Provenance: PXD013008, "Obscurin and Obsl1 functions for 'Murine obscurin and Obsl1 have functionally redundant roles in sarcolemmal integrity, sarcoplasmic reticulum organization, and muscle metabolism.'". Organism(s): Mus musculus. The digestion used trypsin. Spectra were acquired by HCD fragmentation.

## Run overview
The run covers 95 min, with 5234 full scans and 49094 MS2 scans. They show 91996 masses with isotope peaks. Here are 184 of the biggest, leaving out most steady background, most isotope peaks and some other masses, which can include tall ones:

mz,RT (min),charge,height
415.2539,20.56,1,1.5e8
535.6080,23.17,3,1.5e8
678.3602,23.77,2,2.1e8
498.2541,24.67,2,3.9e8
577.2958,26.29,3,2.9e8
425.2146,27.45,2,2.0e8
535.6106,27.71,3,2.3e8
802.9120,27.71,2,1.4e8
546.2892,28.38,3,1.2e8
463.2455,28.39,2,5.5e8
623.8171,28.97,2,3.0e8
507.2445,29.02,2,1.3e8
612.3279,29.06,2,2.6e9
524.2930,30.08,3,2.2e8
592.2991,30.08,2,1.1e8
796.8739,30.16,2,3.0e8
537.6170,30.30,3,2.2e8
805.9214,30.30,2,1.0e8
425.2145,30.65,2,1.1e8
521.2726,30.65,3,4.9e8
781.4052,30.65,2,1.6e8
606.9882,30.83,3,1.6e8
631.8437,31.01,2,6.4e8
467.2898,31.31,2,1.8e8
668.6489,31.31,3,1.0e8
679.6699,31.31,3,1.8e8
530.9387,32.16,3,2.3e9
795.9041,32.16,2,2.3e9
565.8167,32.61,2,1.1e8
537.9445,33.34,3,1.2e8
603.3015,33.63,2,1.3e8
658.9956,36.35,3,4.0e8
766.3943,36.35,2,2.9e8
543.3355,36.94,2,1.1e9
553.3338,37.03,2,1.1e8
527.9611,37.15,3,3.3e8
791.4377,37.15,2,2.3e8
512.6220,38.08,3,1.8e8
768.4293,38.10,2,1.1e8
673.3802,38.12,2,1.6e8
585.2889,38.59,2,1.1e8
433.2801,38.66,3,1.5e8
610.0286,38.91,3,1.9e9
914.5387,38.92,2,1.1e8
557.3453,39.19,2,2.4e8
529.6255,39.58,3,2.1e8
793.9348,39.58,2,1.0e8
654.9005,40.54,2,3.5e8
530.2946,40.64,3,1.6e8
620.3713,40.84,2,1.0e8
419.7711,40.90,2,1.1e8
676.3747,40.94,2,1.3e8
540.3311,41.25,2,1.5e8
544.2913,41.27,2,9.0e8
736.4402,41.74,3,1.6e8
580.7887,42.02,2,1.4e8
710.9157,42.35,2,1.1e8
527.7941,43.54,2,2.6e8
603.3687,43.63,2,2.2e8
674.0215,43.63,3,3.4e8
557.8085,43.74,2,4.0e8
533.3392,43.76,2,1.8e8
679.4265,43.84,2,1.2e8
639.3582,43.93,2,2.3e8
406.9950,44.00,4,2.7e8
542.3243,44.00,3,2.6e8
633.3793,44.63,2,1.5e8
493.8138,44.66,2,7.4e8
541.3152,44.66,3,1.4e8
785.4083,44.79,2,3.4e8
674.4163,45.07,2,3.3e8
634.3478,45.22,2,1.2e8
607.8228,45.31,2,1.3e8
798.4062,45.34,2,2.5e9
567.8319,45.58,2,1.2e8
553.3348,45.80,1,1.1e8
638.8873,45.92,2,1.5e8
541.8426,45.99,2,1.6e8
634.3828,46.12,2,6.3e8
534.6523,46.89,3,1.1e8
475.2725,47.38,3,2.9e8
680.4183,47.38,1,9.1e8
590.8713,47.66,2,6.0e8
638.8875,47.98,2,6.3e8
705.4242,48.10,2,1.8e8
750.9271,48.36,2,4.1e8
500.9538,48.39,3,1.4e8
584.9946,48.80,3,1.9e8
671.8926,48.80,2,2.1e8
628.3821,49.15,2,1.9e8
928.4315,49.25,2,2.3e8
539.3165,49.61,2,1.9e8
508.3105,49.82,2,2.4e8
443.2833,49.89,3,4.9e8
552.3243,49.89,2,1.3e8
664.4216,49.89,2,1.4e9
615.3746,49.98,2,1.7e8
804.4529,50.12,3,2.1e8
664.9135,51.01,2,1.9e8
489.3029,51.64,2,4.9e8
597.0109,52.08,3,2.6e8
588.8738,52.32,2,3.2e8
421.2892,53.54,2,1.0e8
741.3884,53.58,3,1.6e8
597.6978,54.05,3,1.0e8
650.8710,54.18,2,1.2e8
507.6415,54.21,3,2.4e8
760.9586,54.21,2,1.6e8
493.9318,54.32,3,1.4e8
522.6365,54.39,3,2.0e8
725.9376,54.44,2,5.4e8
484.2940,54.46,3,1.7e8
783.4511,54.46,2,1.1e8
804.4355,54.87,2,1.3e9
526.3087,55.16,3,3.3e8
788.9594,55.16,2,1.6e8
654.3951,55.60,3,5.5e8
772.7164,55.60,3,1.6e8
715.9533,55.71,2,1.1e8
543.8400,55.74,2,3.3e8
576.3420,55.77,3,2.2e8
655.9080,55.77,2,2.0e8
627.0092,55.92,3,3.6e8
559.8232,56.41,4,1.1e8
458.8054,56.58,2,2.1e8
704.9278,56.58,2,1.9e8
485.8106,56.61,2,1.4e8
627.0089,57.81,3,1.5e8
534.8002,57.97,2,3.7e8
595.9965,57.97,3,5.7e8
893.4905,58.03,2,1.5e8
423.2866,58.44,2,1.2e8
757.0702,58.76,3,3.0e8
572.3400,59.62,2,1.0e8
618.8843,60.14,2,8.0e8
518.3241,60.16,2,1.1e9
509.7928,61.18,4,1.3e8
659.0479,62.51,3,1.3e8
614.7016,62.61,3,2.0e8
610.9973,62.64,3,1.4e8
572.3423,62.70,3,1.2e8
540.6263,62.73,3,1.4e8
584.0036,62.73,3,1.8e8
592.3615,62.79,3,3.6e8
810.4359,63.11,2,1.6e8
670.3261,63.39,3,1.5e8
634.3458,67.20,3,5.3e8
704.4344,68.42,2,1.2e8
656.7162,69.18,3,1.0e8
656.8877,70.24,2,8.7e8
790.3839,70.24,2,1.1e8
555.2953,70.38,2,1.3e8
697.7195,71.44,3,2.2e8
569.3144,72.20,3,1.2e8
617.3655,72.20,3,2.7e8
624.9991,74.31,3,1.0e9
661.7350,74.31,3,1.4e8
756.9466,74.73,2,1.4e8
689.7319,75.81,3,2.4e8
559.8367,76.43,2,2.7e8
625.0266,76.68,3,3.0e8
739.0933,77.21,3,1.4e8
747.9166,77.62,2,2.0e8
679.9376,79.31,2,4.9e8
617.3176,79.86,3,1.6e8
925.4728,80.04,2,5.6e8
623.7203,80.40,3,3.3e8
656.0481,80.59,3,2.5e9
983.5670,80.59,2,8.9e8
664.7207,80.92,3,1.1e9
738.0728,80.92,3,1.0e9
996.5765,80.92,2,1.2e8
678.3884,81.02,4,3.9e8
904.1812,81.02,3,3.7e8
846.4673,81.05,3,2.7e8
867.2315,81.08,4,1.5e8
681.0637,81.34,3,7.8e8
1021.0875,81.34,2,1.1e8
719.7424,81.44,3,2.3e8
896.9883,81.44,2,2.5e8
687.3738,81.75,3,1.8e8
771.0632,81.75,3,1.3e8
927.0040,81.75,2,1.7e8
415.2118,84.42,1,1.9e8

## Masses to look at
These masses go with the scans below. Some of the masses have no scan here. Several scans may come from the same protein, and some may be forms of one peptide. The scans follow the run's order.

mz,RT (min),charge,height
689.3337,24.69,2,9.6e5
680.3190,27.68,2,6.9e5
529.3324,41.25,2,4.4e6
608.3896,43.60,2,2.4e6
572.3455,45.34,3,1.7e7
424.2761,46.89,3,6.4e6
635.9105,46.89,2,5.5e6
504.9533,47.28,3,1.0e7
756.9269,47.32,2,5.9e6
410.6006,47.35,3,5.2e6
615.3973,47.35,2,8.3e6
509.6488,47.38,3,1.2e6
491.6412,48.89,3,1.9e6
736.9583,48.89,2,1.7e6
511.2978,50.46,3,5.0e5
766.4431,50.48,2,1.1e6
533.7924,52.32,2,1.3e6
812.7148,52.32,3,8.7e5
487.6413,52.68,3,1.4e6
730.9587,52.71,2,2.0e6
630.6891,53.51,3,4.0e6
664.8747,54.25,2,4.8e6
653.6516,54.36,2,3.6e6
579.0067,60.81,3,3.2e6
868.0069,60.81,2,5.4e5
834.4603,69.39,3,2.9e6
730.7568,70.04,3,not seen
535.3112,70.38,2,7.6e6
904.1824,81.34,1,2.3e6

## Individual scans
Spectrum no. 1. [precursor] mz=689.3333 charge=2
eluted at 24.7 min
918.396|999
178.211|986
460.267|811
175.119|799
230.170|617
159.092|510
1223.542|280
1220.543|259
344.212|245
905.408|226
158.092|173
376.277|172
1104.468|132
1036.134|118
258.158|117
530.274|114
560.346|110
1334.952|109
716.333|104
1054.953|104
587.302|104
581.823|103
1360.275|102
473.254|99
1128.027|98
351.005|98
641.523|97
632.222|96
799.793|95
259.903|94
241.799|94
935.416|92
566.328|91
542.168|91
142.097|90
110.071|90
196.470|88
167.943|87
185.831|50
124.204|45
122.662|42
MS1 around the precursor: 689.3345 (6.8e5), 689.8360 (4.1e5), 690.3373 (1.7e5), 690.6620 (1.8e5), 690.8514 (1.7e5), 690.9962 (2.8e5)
What each peak is: 175.119 = y1; 460.267 = y3; 905.408 = y8; 344.212 = b1; 473.254 = b2; 530.274 = b3; 587.302 = b4; 716.333 = b5; 918.396 = b7; 1104.468 = b8; 158.092 = y1-NH3; 159.092 = immonium W; 230.170 = tag ion
Suggested sequence: (tmt)-NEGGESDWVR
Conf.: 99%

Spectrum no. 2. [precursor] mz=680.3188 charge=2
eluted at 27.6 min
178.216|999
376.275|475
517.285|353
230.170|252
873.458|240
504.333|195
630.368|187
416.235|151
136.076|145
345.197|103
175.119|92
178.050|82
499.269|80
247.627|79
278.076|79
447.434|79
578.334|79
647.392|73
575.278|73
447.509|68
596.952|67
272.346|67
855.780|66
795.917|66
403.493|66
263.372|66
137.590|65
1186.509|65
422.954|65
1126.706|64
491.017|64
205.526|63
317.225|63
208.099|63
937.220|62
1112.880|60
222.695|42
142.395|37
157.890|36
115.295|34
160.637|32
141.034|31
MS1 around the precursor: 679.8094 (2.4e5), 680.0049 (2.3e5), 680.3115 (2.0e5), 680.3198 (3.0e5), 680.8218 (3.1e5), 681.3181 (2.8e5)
What each peak is: 345.197 = b1; 416.235 = b2; 517.285 = b3; 630.368 = b4; 873.458 = b6; 499.269 = b3-H2O; 136.076 = immonium Y; 230.170 = tag ion
Suggested sequence: (tmt)-DATLQDM(ox)GTY
Conf.: 99%

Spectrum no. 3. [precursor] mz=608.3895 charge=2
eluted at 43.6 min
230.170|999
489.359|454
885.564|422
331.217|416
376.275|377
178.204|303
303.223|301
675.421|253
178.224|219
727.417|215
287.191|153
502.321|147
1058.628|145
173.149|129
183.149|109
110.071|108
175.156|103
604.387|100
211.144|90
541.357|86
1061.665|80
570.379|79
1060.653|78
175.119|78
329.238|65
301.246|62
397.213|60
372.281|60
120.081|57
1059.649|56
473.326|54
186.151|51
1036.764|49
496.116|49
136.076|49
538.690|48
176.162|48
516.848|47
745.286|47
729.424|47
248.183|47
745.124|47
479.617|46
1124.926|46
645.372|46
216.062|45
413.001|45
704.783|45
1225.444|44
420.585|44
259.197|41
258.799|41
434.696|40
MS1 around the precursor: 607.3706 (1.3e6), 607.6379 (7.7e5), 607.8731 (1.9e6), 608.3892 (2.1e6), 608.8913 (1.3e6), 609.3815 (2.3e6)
What each peak is: 376.275 = y1; 489.359 = y2; 604.387 = y3; 675.421 = y4; 885.564 = y6; 331.217 = b1; 541.357 = b3; 727.417 = b5; 303.223 = a1; 230.170 = tag ion
Suggested sequence: (tmt)-TPIADLK(tmt)
Conf.: 95%

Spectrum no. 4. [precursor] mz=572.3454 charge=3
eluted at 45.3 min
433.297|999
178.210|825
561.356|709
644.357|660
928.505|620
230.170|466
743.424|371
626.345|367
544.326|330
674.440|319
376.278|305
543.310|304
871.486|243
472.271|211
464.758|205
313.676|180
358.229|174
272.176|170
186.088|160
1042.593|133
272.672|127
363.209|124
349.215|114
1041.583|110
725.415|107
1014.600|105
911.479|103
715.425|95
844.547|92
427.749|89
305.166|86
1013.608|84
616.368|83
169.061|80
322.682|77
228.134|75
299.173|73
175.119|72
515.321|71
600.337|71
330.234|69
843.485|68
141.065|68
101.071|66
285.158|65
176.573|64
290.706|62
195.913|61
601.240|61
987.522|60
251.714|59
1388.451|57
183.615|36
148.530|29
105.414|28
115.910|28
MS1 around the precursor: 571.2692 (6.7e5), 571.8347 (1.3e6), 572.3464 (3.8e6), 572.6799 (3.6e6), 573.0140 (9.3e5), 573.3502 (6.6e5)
What each peak is: 376.278 = y1; 433.297 = y2; 561.356 = y3; 674.440 = y4; 844.547 = y6; 358.229 = b1; 472.271 = b2; 543.310 = b3; 644.357 = b4; 743.424 = b5; 871.486 = b6; 928.505 = b7; 1041.583 = b8; 544.326 = y3-NH3; 626.345 = b4-H2O; 725.415 = b5-H2O; 911.479 = b7-NH3; 330.234 = a1; 843.485 = a6; 186.088 = internal NA; 228.134 = internal VQ; 285.158 = internal VQG; 299.173 = internal QGL; 101.071 = immonium Q; 230.170 = tag ion; 1042.593 = b8 M+1
Suggested sequence: (tmt)-QNATVQGLIQGK(tmt)
Conf.: 99%

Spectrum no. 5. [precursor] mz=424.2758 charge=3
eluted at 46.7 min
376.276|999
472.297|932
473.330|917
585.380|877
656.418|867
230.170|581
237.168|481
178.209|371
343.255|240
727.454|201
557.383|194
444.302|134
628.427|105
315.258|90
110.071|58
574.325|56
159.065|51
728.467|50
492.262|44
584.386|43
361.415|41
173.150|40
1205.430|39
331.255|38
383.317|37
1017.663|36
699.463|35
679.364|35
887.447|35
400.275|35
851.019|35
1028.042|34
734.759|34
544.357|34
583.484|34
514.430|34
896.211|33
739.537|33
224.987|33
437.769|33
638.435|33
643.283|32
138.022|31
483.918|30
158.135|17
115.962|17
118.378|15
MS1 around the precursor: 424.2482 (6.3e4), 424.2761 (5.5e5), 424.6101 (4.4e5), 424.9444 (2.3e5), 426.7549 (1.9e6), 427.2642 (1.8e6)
What each peak is: 376.276 = y1; 473.330 = y2; 237.168 = y2^2+; 343.255 = b1; 472.297 = b2; 585.380 = b3; 656.418 = b4; 727.454 = b5; 315.258 = a1; 444.302 = a2; 557.383 = a3; 628.427 = a4; 699.463 = a5; 230.170 = tag ion
Suggested sequence: (tmt)-LELAAAPK(tmt)
Conf.: 99%

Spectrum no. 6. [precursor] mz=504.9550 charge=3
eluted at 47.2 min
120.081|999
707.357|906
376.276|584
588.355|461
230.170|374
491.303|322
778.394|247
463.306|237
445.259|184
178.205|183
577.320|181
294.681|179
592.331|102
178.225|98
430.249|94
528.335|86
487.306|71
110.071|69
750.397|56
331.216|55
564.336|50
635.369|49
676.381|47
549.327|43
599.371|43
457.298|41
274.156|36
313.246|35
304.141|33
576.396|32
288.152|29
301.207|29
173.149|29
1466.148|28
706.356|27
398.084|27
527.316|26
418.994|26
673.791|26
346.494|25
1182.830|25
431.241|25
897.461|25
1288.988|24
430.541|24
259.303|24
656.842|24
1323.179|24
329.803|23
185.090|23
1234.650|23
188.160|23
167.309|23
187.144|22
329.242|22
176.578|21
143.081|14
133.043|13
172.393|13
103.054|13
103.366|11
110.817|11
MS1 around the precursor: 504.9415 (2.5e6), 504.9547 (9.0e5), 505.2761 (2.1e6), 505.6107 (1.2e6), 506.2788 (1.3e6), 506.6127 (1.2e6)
What each peak is: 376.276 = y1; 463.306 = y2; 576.396 = y3; 301.207 = b1; 430.249 = b2; 577.320 = b3; 676.381 = b4; 549.327 = a3; 120.081 = immonium F; 133.043 = immonium C(cam); 230.170 = tag ion
Suggested sequence: (tmt)-AEFVC(cam)TISK(tmt)
Conf.: 99%

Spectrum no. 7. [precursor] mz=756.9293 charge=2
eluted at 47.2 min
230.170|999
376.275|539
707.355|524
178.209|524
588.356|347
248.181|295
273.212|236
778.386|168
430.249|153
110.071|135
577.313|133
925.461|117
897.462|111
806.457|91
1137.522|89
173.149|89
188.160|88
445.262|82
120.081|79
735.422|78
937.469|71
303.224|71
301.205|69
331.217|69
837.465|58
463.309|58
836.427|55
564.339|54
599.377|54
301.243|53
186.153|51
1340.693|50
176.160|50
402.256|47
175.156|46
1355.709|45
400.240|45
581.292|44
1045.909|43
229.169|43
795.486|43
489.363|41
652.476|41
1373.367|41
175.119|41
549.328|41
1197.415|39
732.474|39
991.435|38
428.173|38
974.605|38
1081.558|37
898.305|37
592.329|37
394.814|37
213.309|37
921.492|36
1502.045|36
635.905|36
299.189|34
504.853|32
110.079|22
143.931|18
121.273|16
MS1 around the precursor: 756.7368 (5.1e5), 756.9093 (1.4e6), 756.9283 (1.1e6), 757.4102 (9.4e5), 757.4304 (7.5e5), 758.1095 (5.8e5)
The same neutral mass as scan 6, at another charge and at about the same time. Shared peaks include that scan's b1, b2, b3, y1 and y2.
What each peak is: 376.275 = y1; 463.309 = y2; 837.465 = y5; 301.205 = b1; 430.249 = b2; 577.313 = b3; 836.427 = b5; 937.469 = b6; 273.212 = a1; 402.256 = a2; 549.328 = a3; 120.081 = immonium F; 230.170 = tag ion
Suggested sequence: (tmt)-AEFVC(cam)TISK(tmt)
Conf.: 99%
Likely also present: (tmt)-TNFDAFPDK(tmt), charge 2, m/z 756.91; its peaks: 445.262 = b2; 588.356 = y3; 592.329 = b3; 707.355 = b4; 735.422 = y4; 806.457 = y5; 921.492 = y6; 925.461 = b6

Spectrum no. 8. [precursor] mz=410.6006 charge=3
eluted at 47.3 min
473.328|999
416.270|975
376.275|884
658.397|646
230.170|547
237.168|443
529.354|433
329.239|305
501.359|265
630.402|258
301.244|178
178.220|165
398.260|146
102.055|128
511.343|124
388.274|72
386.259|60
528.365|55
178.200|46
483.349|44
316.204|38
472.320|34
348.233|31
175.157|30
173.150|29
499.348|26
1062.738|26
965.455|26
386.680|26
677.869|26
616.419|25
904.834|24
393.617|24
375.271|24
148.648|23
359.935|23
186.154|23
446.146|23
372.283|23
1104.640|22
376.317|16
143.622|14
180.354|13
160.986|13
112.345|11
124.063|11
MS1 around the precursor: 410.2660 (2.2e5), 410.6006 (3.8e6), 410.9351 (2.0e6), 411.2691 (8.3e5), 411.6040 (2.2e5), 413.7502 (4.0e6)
What each peak is: 376.275 = y1; 473.328 = y2; 237.168 = y2^2+; 329.239 = b1; 416.270 = b2; 529.354 = b3; 658.397 = b4; 398.260 = b2-H2O; 511.343 = b3-H2O; 301.244 = a1; 388.274 = a2; 501.359 = a3; 630.402 = a4; 102.055 = immonium E; 230.170 = tag ion
Suggested sequence: (tmt)-VSIEVPK(tmt)
Conf.: 99%

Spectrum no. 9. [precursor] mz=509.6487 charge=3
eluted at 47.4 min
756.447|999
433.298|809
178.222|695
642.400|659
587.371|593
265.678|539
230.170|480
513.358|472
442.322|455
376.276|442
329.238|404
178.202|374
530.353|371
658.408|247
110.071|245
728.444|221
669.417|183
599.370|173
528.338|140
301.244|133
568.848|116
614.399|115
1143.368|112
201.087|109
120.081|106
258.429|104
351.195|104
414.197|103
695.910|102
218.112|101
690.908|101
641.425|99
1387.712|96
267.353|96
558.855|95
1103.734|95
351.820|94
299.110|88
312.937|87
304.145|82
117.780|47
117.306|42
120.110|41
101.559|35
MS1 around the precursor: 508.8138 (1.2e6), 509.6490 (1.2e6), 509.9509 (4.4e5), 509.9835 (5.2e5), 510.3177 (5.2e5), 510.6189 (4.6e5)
What each peak is: 376.276 = y1; 433.298 = y2; 530.353 = y3; 265.678 = y3^2+; 587.371 = y4; 658.408 = y5; 329.238 = b1; 442.322 = b2; 513.358 = b3; 642.400 = b4; 756.447 = b5; 301.244 = a1; 201.087 = internal AE; 230.170 = tag ion
Suggested sequence: (tmt)-VLAENLAGPGK(tmt)
Conf.: 99%

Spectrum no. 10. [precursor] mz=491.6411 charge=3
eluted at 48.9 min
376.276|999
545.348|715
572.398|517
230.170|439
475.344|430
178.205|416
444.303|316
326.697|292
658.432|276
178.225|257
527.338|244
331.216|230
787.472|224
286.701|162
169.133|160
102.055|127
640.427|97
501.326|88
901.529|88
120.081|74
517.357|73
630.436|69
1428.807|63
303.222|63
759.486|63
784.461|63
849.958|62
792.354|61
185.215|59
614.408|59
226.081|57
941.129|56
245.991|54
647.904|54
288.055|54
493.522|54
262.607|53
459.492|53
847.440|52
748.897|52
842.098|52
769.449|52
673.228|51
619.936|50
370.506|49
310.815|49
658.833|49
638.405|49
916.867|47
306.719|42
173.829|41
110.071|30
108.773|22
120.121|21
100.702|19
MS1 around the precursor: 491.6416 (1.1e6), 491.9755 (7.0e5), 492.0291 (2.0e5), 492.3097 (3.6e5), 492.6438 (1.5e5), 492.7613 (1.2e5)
What each peak is: 376.276 = y1; 475.344 = y2; 572.398 = y3; 286.701 = y3^2+; 331.216 = b1; 444.303 = b2; 545.348 = b3; 658.432 = b4; 787.472 = b5; 901.529 = b6; 527.338 = b3-H2O; 640.427 = b4-H2O; 303.222 = a1; 517.357 = a3; 630.436 = a4; 759.486 = a5; 102.055 = immonium E; 230.170 = tag ion
Suggested sequence: (tmt)-TLTLENPVK(tmt)
Conf.: 99%

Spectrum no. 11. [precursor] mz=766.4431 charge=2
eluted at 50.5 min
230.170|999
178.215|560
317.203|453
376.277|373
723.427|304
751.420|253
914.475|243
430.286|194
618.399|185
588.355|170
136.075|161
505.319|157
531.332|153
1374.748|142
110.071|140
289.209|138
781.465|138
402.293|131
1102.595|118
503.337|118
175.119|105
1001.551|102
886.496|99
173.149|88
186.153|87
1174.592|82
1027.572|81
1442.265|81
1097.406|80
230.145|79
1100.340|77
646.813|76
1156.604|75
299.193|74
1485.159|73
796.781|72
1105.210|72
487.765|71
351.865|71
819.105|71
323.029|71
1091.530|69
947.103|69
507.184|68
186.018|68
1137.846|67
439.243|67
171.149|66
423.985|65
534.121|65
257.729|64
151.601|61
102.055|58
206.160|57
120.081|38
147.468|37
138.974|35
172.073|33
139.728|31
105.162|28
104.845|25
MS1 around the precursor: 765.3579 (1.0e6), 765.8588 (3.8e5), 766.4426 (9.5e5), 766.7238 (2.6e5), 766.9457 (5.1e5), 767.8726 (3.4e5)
What each peak is: 376.277 = y1; 505.319 = y2; 618.399 = y3; 781.465 = y4; 1001.551 = y6; 1102.595 = y7; 317.203 = b1; 430.286 = b2; 531.332 = b3; 588.355 = b4; 751.420 = b5; 914.475 = b6; 1027.572 = b7; 1156.604 = b8; 289.209 = a1; 402.293 = a2; 503.337 = a3; 723.427 = a5; 102.055 = immonium E; 136.075 = immonium Y; 230.170 = tag ion
Suggested sequence: (tmt)-SITGYYLEK(tmt)
Conf.: 99%

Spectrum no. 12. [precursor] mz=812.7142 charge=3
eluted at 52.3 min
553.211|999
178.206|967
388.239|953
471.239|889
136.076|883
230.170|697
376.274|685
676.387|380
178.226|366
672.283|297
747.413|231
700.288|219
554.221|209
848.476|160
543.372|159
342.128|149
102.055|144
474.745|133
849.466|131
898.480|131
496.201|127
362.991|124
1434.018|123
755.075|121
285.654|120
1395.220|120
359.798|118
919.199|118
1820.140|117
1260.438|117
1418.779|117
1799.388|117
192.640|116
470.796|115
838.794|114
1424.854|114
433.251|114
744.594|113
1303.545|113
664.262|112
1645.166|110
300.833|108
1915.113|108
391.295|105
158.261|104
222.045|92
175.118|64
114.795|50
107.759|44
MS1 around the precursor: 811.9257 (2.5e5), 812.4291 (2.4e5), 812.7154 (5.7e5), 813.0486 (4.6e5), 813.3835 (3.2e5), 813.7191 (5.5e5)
What each peak is: 376.274 = y1; 676.387 = y4; 747.413 = y5; 848.476 = y6; 496.201 = b2; 553.211 = b3; 700.288 = b4; 102.055 = immonium E; 136.076 = immonium Y; 230.170 = tag ion
Suggested sequence: (tmt)-DC(triox)GFPDEGEYVVTAGQDK(tmt)
Conf.: 40%
Alternative assignments: something else [60%]

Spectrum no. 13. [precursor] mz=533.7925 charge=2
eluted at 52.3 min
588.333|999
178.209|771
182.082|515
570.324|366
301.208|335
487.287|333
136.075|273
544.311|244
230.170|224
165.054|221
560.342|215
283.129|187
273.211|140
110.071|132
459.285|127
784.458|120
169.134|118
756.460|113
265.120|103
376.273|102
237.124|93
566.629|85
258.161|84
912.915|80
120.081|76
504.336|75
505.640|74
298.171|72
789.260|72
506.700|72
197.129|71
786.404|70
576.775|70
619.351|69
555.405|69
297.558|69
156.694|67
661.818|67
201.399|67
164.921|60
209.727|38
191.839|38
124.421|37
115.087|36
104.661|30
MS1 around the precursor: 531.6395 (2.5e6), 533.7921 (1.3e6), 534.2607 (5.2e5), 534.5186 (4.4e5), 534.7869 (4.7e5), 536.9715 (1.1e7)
What each peak is: 182.082 = y1; 283.129 = y2; 301.208 = b1; 487.287 = b2; 588.333 = b3; 784.458 = b5; 265.120 = y2-H2O; 570.324 = b3-H2O; 273.211 = a1; 560.342 = a3; 756.460 = a5; 169.134 = internal PV-CO; 197.129 = internal PV; 136.075 = immonium Y; 230.170 = tag ion
Suggested sequence: (tmt)-AWTPVTY
Conf.: 95%

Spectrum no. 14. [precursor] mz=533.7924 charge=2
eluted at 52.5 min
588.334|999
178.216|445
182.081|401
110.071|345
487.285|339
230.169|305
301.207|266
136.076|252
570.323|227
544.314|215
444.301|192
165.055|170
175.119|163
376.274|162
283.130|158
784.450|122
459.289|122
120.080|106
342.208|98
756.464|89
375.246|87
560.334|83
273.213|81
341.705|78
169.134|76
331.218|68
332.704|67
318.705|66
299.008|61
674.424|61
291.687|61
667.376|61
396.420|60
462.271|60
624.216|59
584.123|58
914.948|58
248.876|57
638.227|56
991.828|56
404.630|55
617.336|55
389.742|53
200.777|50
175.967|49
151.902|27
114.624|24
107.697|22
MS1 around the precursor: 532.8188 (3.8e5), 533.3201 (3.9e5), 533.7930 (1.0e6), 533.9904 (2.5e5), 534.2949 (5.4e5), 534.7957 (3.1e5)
The same precursor as scan 13 and at about the same time. The peaks in common include scan 13's b1, b2, b3, b5, y1 and y2.
What each peak is: 182.081 = y1; 283.130 = y2; 301.207 = b1; 487.285 = b2; 588.334 = b3; 784.450 = b5; 570.323 = b3-H2O; 667.376 = b4-H2O; 273.213 = a1; 459.289 = a2; 560.334 = a3; 756.464 = a5; 136.076 = immonium Y; 230.169 = tag ion
Suggested sequence: (tmt)-AWTPVTY
Conf.: 95%

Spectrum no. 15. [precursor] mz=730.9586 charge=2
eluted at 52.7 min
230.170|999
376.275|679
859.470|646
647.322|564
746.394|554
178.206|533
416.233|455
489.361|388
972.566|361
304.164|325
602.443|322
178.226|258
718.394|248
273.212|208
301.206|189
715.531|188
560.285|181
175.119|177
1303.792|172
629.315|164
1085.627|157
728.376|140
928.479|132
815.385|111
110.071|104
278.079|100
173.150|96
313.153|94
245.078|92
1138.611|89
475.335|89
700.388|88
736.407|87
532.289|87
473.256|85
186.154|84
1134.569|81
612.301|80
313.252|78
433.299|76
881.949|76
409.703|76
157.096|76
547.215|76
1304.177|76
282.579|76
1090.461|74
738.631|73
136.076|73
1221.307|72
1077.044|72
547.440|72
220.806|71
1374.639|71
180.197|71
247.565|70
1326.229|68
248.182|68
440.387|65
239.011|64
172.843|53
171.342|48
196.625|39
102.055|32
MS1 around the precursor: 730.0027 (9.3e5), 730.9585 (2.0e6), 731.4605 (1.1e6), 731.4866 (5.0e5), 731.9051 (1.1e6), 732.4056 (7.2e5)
What each peak is: 376.275 = y1; 489.361 = y2; 602.443 = y3; 715.531 = y4; 301.206 = b1; 416.233 = b2; 473.256 = b3; 560.285 = b4; 647.322 = b5; 746.394 = b6; 859.470 = b7; 972.566 = b8; 1085.627 = b9; 629.315 = b5-H2O; 728.376 = b6-H2O; 273.212 = a1; 532.289 = a4; 718.394 = a6; 230.170 = tag ion
Suggested sequence: (tmt)-ADGSSVLIIK(tmt)
Conf.: 99%

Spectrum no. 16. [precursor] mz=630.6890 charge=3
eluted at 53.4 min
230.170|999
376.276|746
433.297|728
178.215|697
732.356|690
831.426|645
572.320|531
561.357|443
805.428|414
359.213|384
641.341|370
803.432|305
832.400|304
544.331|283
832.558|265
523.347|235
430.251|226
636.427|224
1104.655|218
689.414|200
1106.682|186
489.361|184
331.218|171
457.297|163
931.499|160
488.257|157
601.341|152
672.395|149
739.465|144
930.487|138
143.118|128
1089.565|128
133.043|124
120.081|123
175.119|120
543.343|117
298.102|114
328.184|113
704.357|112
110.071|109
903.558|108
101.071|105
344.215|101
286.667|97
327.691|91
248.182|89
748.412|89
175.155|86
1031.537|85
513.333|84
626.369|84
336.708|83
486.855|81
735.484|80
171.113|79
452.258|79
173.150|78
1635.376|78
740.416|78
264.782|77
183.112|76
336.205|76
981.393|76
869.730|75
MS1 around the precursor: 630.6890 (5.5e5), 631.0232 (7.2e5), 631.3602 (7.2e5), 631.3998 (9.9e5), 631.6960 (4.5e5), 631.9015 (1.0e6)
What each peak is: 376.276 = y1; 433.297 = y2; 561.357 = y3; 689.414 = y4; 344.215 = b1; 457.297 = b2; 572.320 = b3; 732.356 = b4; 831.426 = b5; 930.487 = b6; 1031.537 = b7; 543.343 = y3-H2O; 672.395 = y4-NH3; 544.331 = a3; 704.357 = a4; 803.432 = a5; 101.071 = immonium Q; 133.043 = immonium C(cam); 230.170 = tag ion; 931.499 = b6 M+1
Suggested sequence: (tmt)-NLDC(cam)VVTGLQQGK(tmt)
Conf.: 99%

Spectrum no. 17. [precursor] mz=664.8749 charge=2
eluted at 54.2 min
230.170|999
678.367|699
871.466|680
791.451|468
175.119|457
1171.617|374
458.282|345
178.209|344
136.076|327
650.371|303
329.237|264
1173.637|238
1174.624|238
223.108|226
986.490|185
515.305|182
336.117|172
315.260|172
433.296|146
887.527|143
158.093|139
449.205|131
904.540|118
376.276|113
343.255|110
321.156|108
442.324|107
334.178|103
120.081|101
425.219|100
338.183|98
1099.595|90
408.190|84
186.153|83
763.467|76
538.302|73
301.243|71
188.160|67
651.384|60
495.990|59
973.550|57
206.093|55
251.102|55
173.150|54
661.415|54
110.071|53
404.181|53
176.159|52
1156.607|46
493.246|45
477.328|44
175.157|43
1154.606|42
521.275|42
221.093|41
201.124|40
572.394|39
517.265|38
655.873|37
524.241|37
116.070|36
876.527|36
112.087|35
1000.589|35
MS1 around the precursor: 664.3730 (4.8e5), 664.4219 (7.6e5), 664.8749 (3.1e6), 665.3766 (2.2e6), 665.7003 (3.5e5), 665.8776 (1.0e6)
What each peak is: 175.119 = y1; 338.183 = y2; 425.219 = y3; 538.302 = y4; 651.384 = y5; 871.466 = y7; 986.490 = y8; 343.255 = b1; 458.282 = b2; 515.305 = b3; 678.367 = b4; 791.451 = b5; 904.540 = b6; 158.093 = y1-NH3; 321.156 = y2-NH3; 408.190 = y3-NH3; 521.275 = y4-NH3; 973.550 = b7-H2O; 315.260 = a1; 650.371 = a4; 655.873 = prec-H2O^2+; 201.124 = internal IS; 221.093 = internal GY; 223.108 = internal SY-CO; 251.102 = internal SY; 334.178 = internal GYI; 336.117 = internal DGY; 449.205 = internal DGYI; 112.087 = immonium R-NH3; 136.076 = immonium Y; 230.170 = tag ion
Suggested sequence: (tmt)-IDGYIISYR
Conf.: 99%

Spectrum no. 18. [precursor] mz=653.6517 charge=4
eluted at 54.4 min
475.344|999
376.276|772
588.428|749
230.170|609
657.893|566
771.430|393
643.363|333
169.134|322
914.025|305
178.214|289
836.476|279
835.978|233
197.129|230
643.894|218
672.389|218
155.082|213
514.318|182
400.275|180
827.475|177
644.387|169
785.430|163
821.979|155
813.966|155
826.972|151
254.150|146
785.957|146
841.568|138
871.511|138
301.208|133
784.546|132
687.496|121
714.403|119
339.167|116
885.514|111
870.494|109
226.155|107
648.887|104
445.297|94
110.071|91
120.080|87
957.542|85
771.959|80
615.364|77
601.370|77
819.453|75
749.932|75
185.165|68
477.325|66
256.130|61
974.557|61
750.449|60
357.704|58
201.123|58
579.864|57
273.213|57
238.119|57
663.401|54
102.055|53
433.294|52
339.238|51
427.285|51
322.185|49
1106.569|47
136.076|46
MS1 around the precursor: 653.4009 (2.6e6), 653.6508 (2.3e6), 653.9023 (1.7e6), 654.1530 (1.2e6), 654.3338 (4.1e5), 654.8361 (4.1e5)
What each peak is: 376.276 = y1; 475.344 = y2; 588.428 = y3; 687.496 = y4; 784.546 = y5; 841.568 = y6; 301.208 = b1; 400.275 = b2; 514.318 = b3; 643.363 = b4; 714.403 = b5; 771.430 = b6; 870.494 = b7; 657.893 = b9^2+; 749.932 = b11^2+; 835.978 = b13^2+; 885.514 = b14^2+; 914.025 = b15^2+; 826.972 = b13-H2O^2+; 827.475 = b13-NH3^2+; 273.213 = a1; 615.364 = a4; 648.887 = prec-H2O^4+; 155.082 = internal GP; 169.134 = internal PV-CO; 197.129 = internal PV; 201.123 = internal TV; 238.119 = internal PSA-H2O; 254.150 = internal VGP; 256.130 = internal PSA; 427.285 = internal SK(tmt)-H2O; 445.297 = internal SK(tmt); 102.055 = immonium E; 230.170 = tag ion; 836.476 = b13^2+ M+1
Suggested sequence: (tmt)-AVNEAGVSK(tmt)PSATVGPVIVK(tmt) via the M+1 peak
Conf.: 99%

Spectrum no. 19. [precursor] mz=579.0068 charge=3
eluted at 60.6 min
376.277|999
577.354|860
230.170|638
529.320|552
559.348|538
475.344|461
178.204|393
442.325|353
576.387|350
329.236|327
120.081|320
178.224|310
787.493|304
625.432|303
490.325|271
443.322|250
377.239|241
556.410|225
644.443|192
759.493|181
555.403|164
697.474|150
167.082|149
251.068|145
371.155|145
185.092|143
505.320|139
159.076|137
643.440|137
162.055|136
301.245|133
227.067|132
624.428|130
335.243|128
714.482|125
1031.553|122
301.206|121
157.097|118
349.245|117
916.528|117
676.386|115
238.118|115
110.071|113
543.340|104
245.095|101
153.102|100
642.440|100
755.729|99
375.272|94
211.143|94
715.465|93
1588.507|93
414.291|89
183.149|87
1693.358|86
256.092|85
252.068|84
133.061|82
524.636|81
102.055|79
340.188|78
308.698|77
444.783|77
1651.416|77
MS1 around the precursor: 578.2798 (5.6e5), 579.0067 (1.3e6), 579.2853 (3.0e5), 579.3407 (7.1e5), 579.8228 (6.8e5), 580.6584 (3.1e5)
What each peak is: 376.277 = y1; 475.344 = y2; 576.387 = y3; 377.239 = b1; 490.325 = b2; 577.354 = b3; 787.493 = b5; 916.528 = b6; 1031.553 = b7; 559.348 = b3-H2O; 349.245 = a1; 759.493 = a5; 340.188 = internal PLE; 102.055 = immonium E; 120.081 = immonium F; 230.170 = tag ion
Suggested sequence: (tmt)-FISPLEDQTVK(tmt)
Conf.: 99%

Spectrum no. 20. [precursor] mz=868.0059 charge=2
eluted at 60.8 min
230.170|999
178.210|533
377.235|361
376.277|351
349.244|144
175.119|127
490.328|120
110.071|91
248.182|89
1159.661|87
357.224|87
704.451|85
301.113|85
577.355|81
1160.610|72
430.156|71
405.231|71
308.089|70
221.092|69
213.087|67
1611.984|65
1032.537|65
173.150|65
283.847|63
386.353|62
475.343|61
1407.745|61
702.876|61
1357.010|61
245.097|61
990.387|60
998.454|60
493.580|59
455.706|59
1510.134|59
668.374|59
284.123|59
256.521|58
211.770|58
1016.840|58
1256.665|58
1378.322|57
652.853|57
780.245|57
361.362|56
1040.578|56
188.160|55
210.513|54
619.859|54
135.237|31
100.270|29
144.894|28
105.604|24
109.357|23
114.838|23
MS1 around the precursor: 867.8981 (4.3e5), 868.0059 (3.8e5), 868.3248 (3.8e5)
The same neutral mass as scan 19, at another charge and at about the same time. Recurring here: that scan's b1, b2, b3, y1 and y2.
What each peak is: 376.277 = y1; 475.343 = y2; 704.451 = y4; 377.235 = b1; 490.328 = b2; 577.355 = b3; 349.244 = a1; 230.170 = tag ion
Suggested sequence: (tmt)-FISPLEDQTVK(tmt)
Conf.: 99%

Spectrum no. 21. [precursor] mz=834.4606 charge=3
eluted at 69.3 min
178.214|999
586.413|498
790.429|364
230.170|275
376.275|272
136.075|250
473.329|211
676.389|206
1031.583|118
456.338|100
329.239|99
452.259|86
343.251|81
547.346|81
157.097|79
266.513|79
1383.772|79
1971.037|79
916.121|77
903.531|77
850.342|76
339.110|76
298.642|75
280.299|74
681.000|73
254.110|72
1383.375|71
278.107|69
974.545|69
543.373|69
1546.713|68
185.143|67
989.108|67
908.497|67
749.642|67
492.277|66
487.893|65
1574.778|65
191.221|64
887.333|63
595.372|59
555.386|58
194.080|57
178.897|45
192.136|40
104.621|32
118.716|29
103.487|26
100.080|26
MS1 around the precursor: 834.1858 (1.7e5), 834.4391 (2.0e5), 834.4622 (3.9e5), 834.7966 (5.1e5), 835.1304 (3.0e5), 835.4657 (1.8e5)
What each peak is: 376.275 = y1; 586.413 = y3; 329.239 = b1; 547.346 = b3; 676.389 = b4; 790.429 = b5; 974.545 = b7; 1031.583 = b8; 230.170 = tag ion
Suggested sequence: (tmt)-VFAENLAGLSNPSPSSDPIK(tmt)
Conf.: 90%

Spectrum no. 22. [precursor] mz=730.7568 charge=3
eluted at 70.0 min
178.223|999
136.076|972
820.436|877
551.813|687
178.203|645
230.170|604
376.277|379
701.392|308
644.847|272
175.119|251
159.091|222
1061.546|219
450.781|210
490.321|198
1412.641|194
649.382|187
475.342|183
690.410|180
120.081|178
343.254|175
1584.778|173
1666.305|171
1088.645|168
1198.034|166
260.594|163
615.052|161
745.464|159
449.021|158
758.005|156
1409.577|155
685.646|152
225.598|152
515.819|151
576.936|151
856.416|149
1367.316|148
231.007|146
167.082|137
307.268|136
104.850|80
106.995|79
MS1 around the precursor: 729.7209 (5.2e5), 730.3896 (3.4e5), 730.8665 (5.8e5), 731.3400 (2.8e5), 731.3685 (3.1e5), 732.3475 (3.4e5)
What each peak is: 175.119 = y1; 690.410 = y6; 1088.645 = y9; 450.781 = b4^2+; 551.813 = b6^2+; 644.847 = b7^2+; 701.392 = b8^2+; 159.091 = immonium W; 230.170 = tag ion
Suggested sequence: (tmt)-TK(tmt)PDSDWIVITSTLR
Conf.: 90%

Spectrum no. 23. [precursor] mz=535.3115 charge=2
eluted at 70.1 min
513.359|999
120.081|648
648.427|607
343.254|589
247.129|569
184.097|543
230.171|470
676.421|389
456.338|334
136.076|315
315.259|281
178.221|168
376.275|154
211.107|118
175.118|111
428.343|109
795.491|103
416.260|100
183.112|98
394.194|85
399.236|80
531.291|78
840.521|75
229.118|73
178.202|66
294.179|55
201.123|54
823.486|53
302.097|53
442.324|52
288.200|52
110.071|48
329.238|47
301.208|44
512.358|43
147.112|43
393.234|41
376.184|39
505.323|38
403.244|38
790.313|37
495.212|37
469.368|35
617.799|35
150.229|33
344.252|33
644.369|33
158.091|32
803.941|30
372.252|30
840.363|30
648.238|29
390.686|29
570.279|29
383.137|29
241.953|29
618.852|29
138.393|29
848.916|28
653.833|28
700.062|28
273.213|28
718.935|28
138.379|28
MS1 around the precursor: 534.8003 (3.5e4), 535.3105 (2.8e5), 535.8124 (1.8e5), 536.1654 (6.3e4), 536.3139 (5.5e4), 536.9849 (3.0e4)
What each peak is: 247.129 = y2; 394.194 = y3; 343.254 = b1; 456.338 = b2; 513.359 = b3; 676.421 = b4; 823.486 = b5; 229.118 = y2-H2O; 376.184 = y3-H2O; 315.259 = a1; 428.343 = a2; 648.427 = a4; 795.491 = a5; 120.081 = immonium F; 136.076 = immonium Y; 230.171 = tag ion
Suggested sequence: (tmt)-IIGYFVE
Conf.: 90%

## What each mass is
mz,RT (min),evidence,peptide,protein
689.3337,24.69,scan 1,(tmt)-NEGGESDWVR,Ttn
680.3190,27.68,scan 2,(tmt)-DATLQDM(ox)GTY,Ttn
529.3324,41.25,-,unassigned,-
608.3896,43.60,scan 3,(tmt)-TPIADLK(tmt),Ttn
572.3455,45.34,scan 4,(tmt)-QNATVQGLIQGK(tmt),Ttn
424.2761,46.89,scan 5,(tmt)-LELAAAPK(tmt),Ttn
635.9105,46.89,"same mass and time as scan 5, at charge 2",(tmt)-LELAAAPK(tmt),Ttn
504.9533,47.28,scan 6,(tmt)-AEFVC(cam)TISK(tmt),Ttn
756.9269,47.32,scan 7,(tmt)-AEFVC(cam)TISK(tmt),Ttn
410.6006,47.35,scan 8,(tmt)-VSIEVPK(tmt),Ttn
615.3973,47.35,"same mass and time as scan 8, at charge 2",(tmt)-VSIEVPK(tmt),Ttn
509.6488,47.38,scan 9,(tmt)-VLAENLAGPGK(tmt),Ttn
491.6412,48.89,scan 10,(tmt)-TLTLENPVK(tmt),Ttn
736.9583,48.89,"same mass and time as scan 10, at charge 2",(tmt)-TLTLENPVK(tmt),Ttn
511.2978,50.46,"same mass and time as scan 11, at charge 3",(tmt)-SITGYYLEK(tmt),Ttn
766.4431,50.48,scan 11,(tmt)-SITGYYLEK(tmt),Ttn
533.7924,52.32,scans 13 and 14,(tmt)-AWTPVTY,Ttn
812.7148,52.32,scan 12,(tmt)-DC(triox)GFPDEGEYVVTAGQDK(tmt) (only a guess),"Ttn, if the peptide is right"
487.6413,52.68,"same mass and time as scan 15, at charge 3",(tmt)-ADGSSVLIIK(tmt),Ttn
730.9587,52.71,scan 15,(tmt)-ADGSSVLIIK(tmt),Ttn
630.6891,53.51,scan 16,(tmt)-NLDC(cam)VVTGLQQGK(tmt),Ttn
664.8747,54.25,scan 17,(tmt)-IDGYIISYR,Ttn
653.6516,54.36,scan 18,(tmt)-AVNEAGVSK(tmt)PSATVGPVIVK(tmt) via the M+1 peak,Ttn
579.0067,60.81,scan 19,(tmt)-FISPLEDQTVK(tmt),Ttn
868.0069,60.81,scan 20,(tmt)-FISPLEDQTVK(tmt),Ttn
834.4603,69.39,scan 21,(tmt)-VFAENLAGLSNPSPSSDPIK(tmt),Ttn
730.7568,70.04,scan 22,(tmt)-TK(tmt)PDSDWIVITSTLR,Ttn
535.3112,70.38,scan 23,(tmt)-IIGYFVE,Ttn
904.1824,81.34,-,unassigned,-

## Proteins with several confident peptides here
- Scans 1, 2, 3, 4, 5, 6, 7, 8, 9, 10, 11, 13, 14, 15, 16, 17, 18, 19, 20, 21, 22 and 23: 19 peptides of Titin (Ttn, A2ASS6). These scans cover residues 10578-10584, 13365-13375, 14358-14366, 14401-14410, 14783-14790, 15255-15263, 15746-15756, 16633-16647, 17882-17901, 18451-18457, 18462-18473, 19253-19265, 19544-19550, 19566-19585, 19968-19977, 20215-20223, 20619-20627, 20739-20748 and 21010-21016 of its 35213 residues. Scan 12 may belong here too.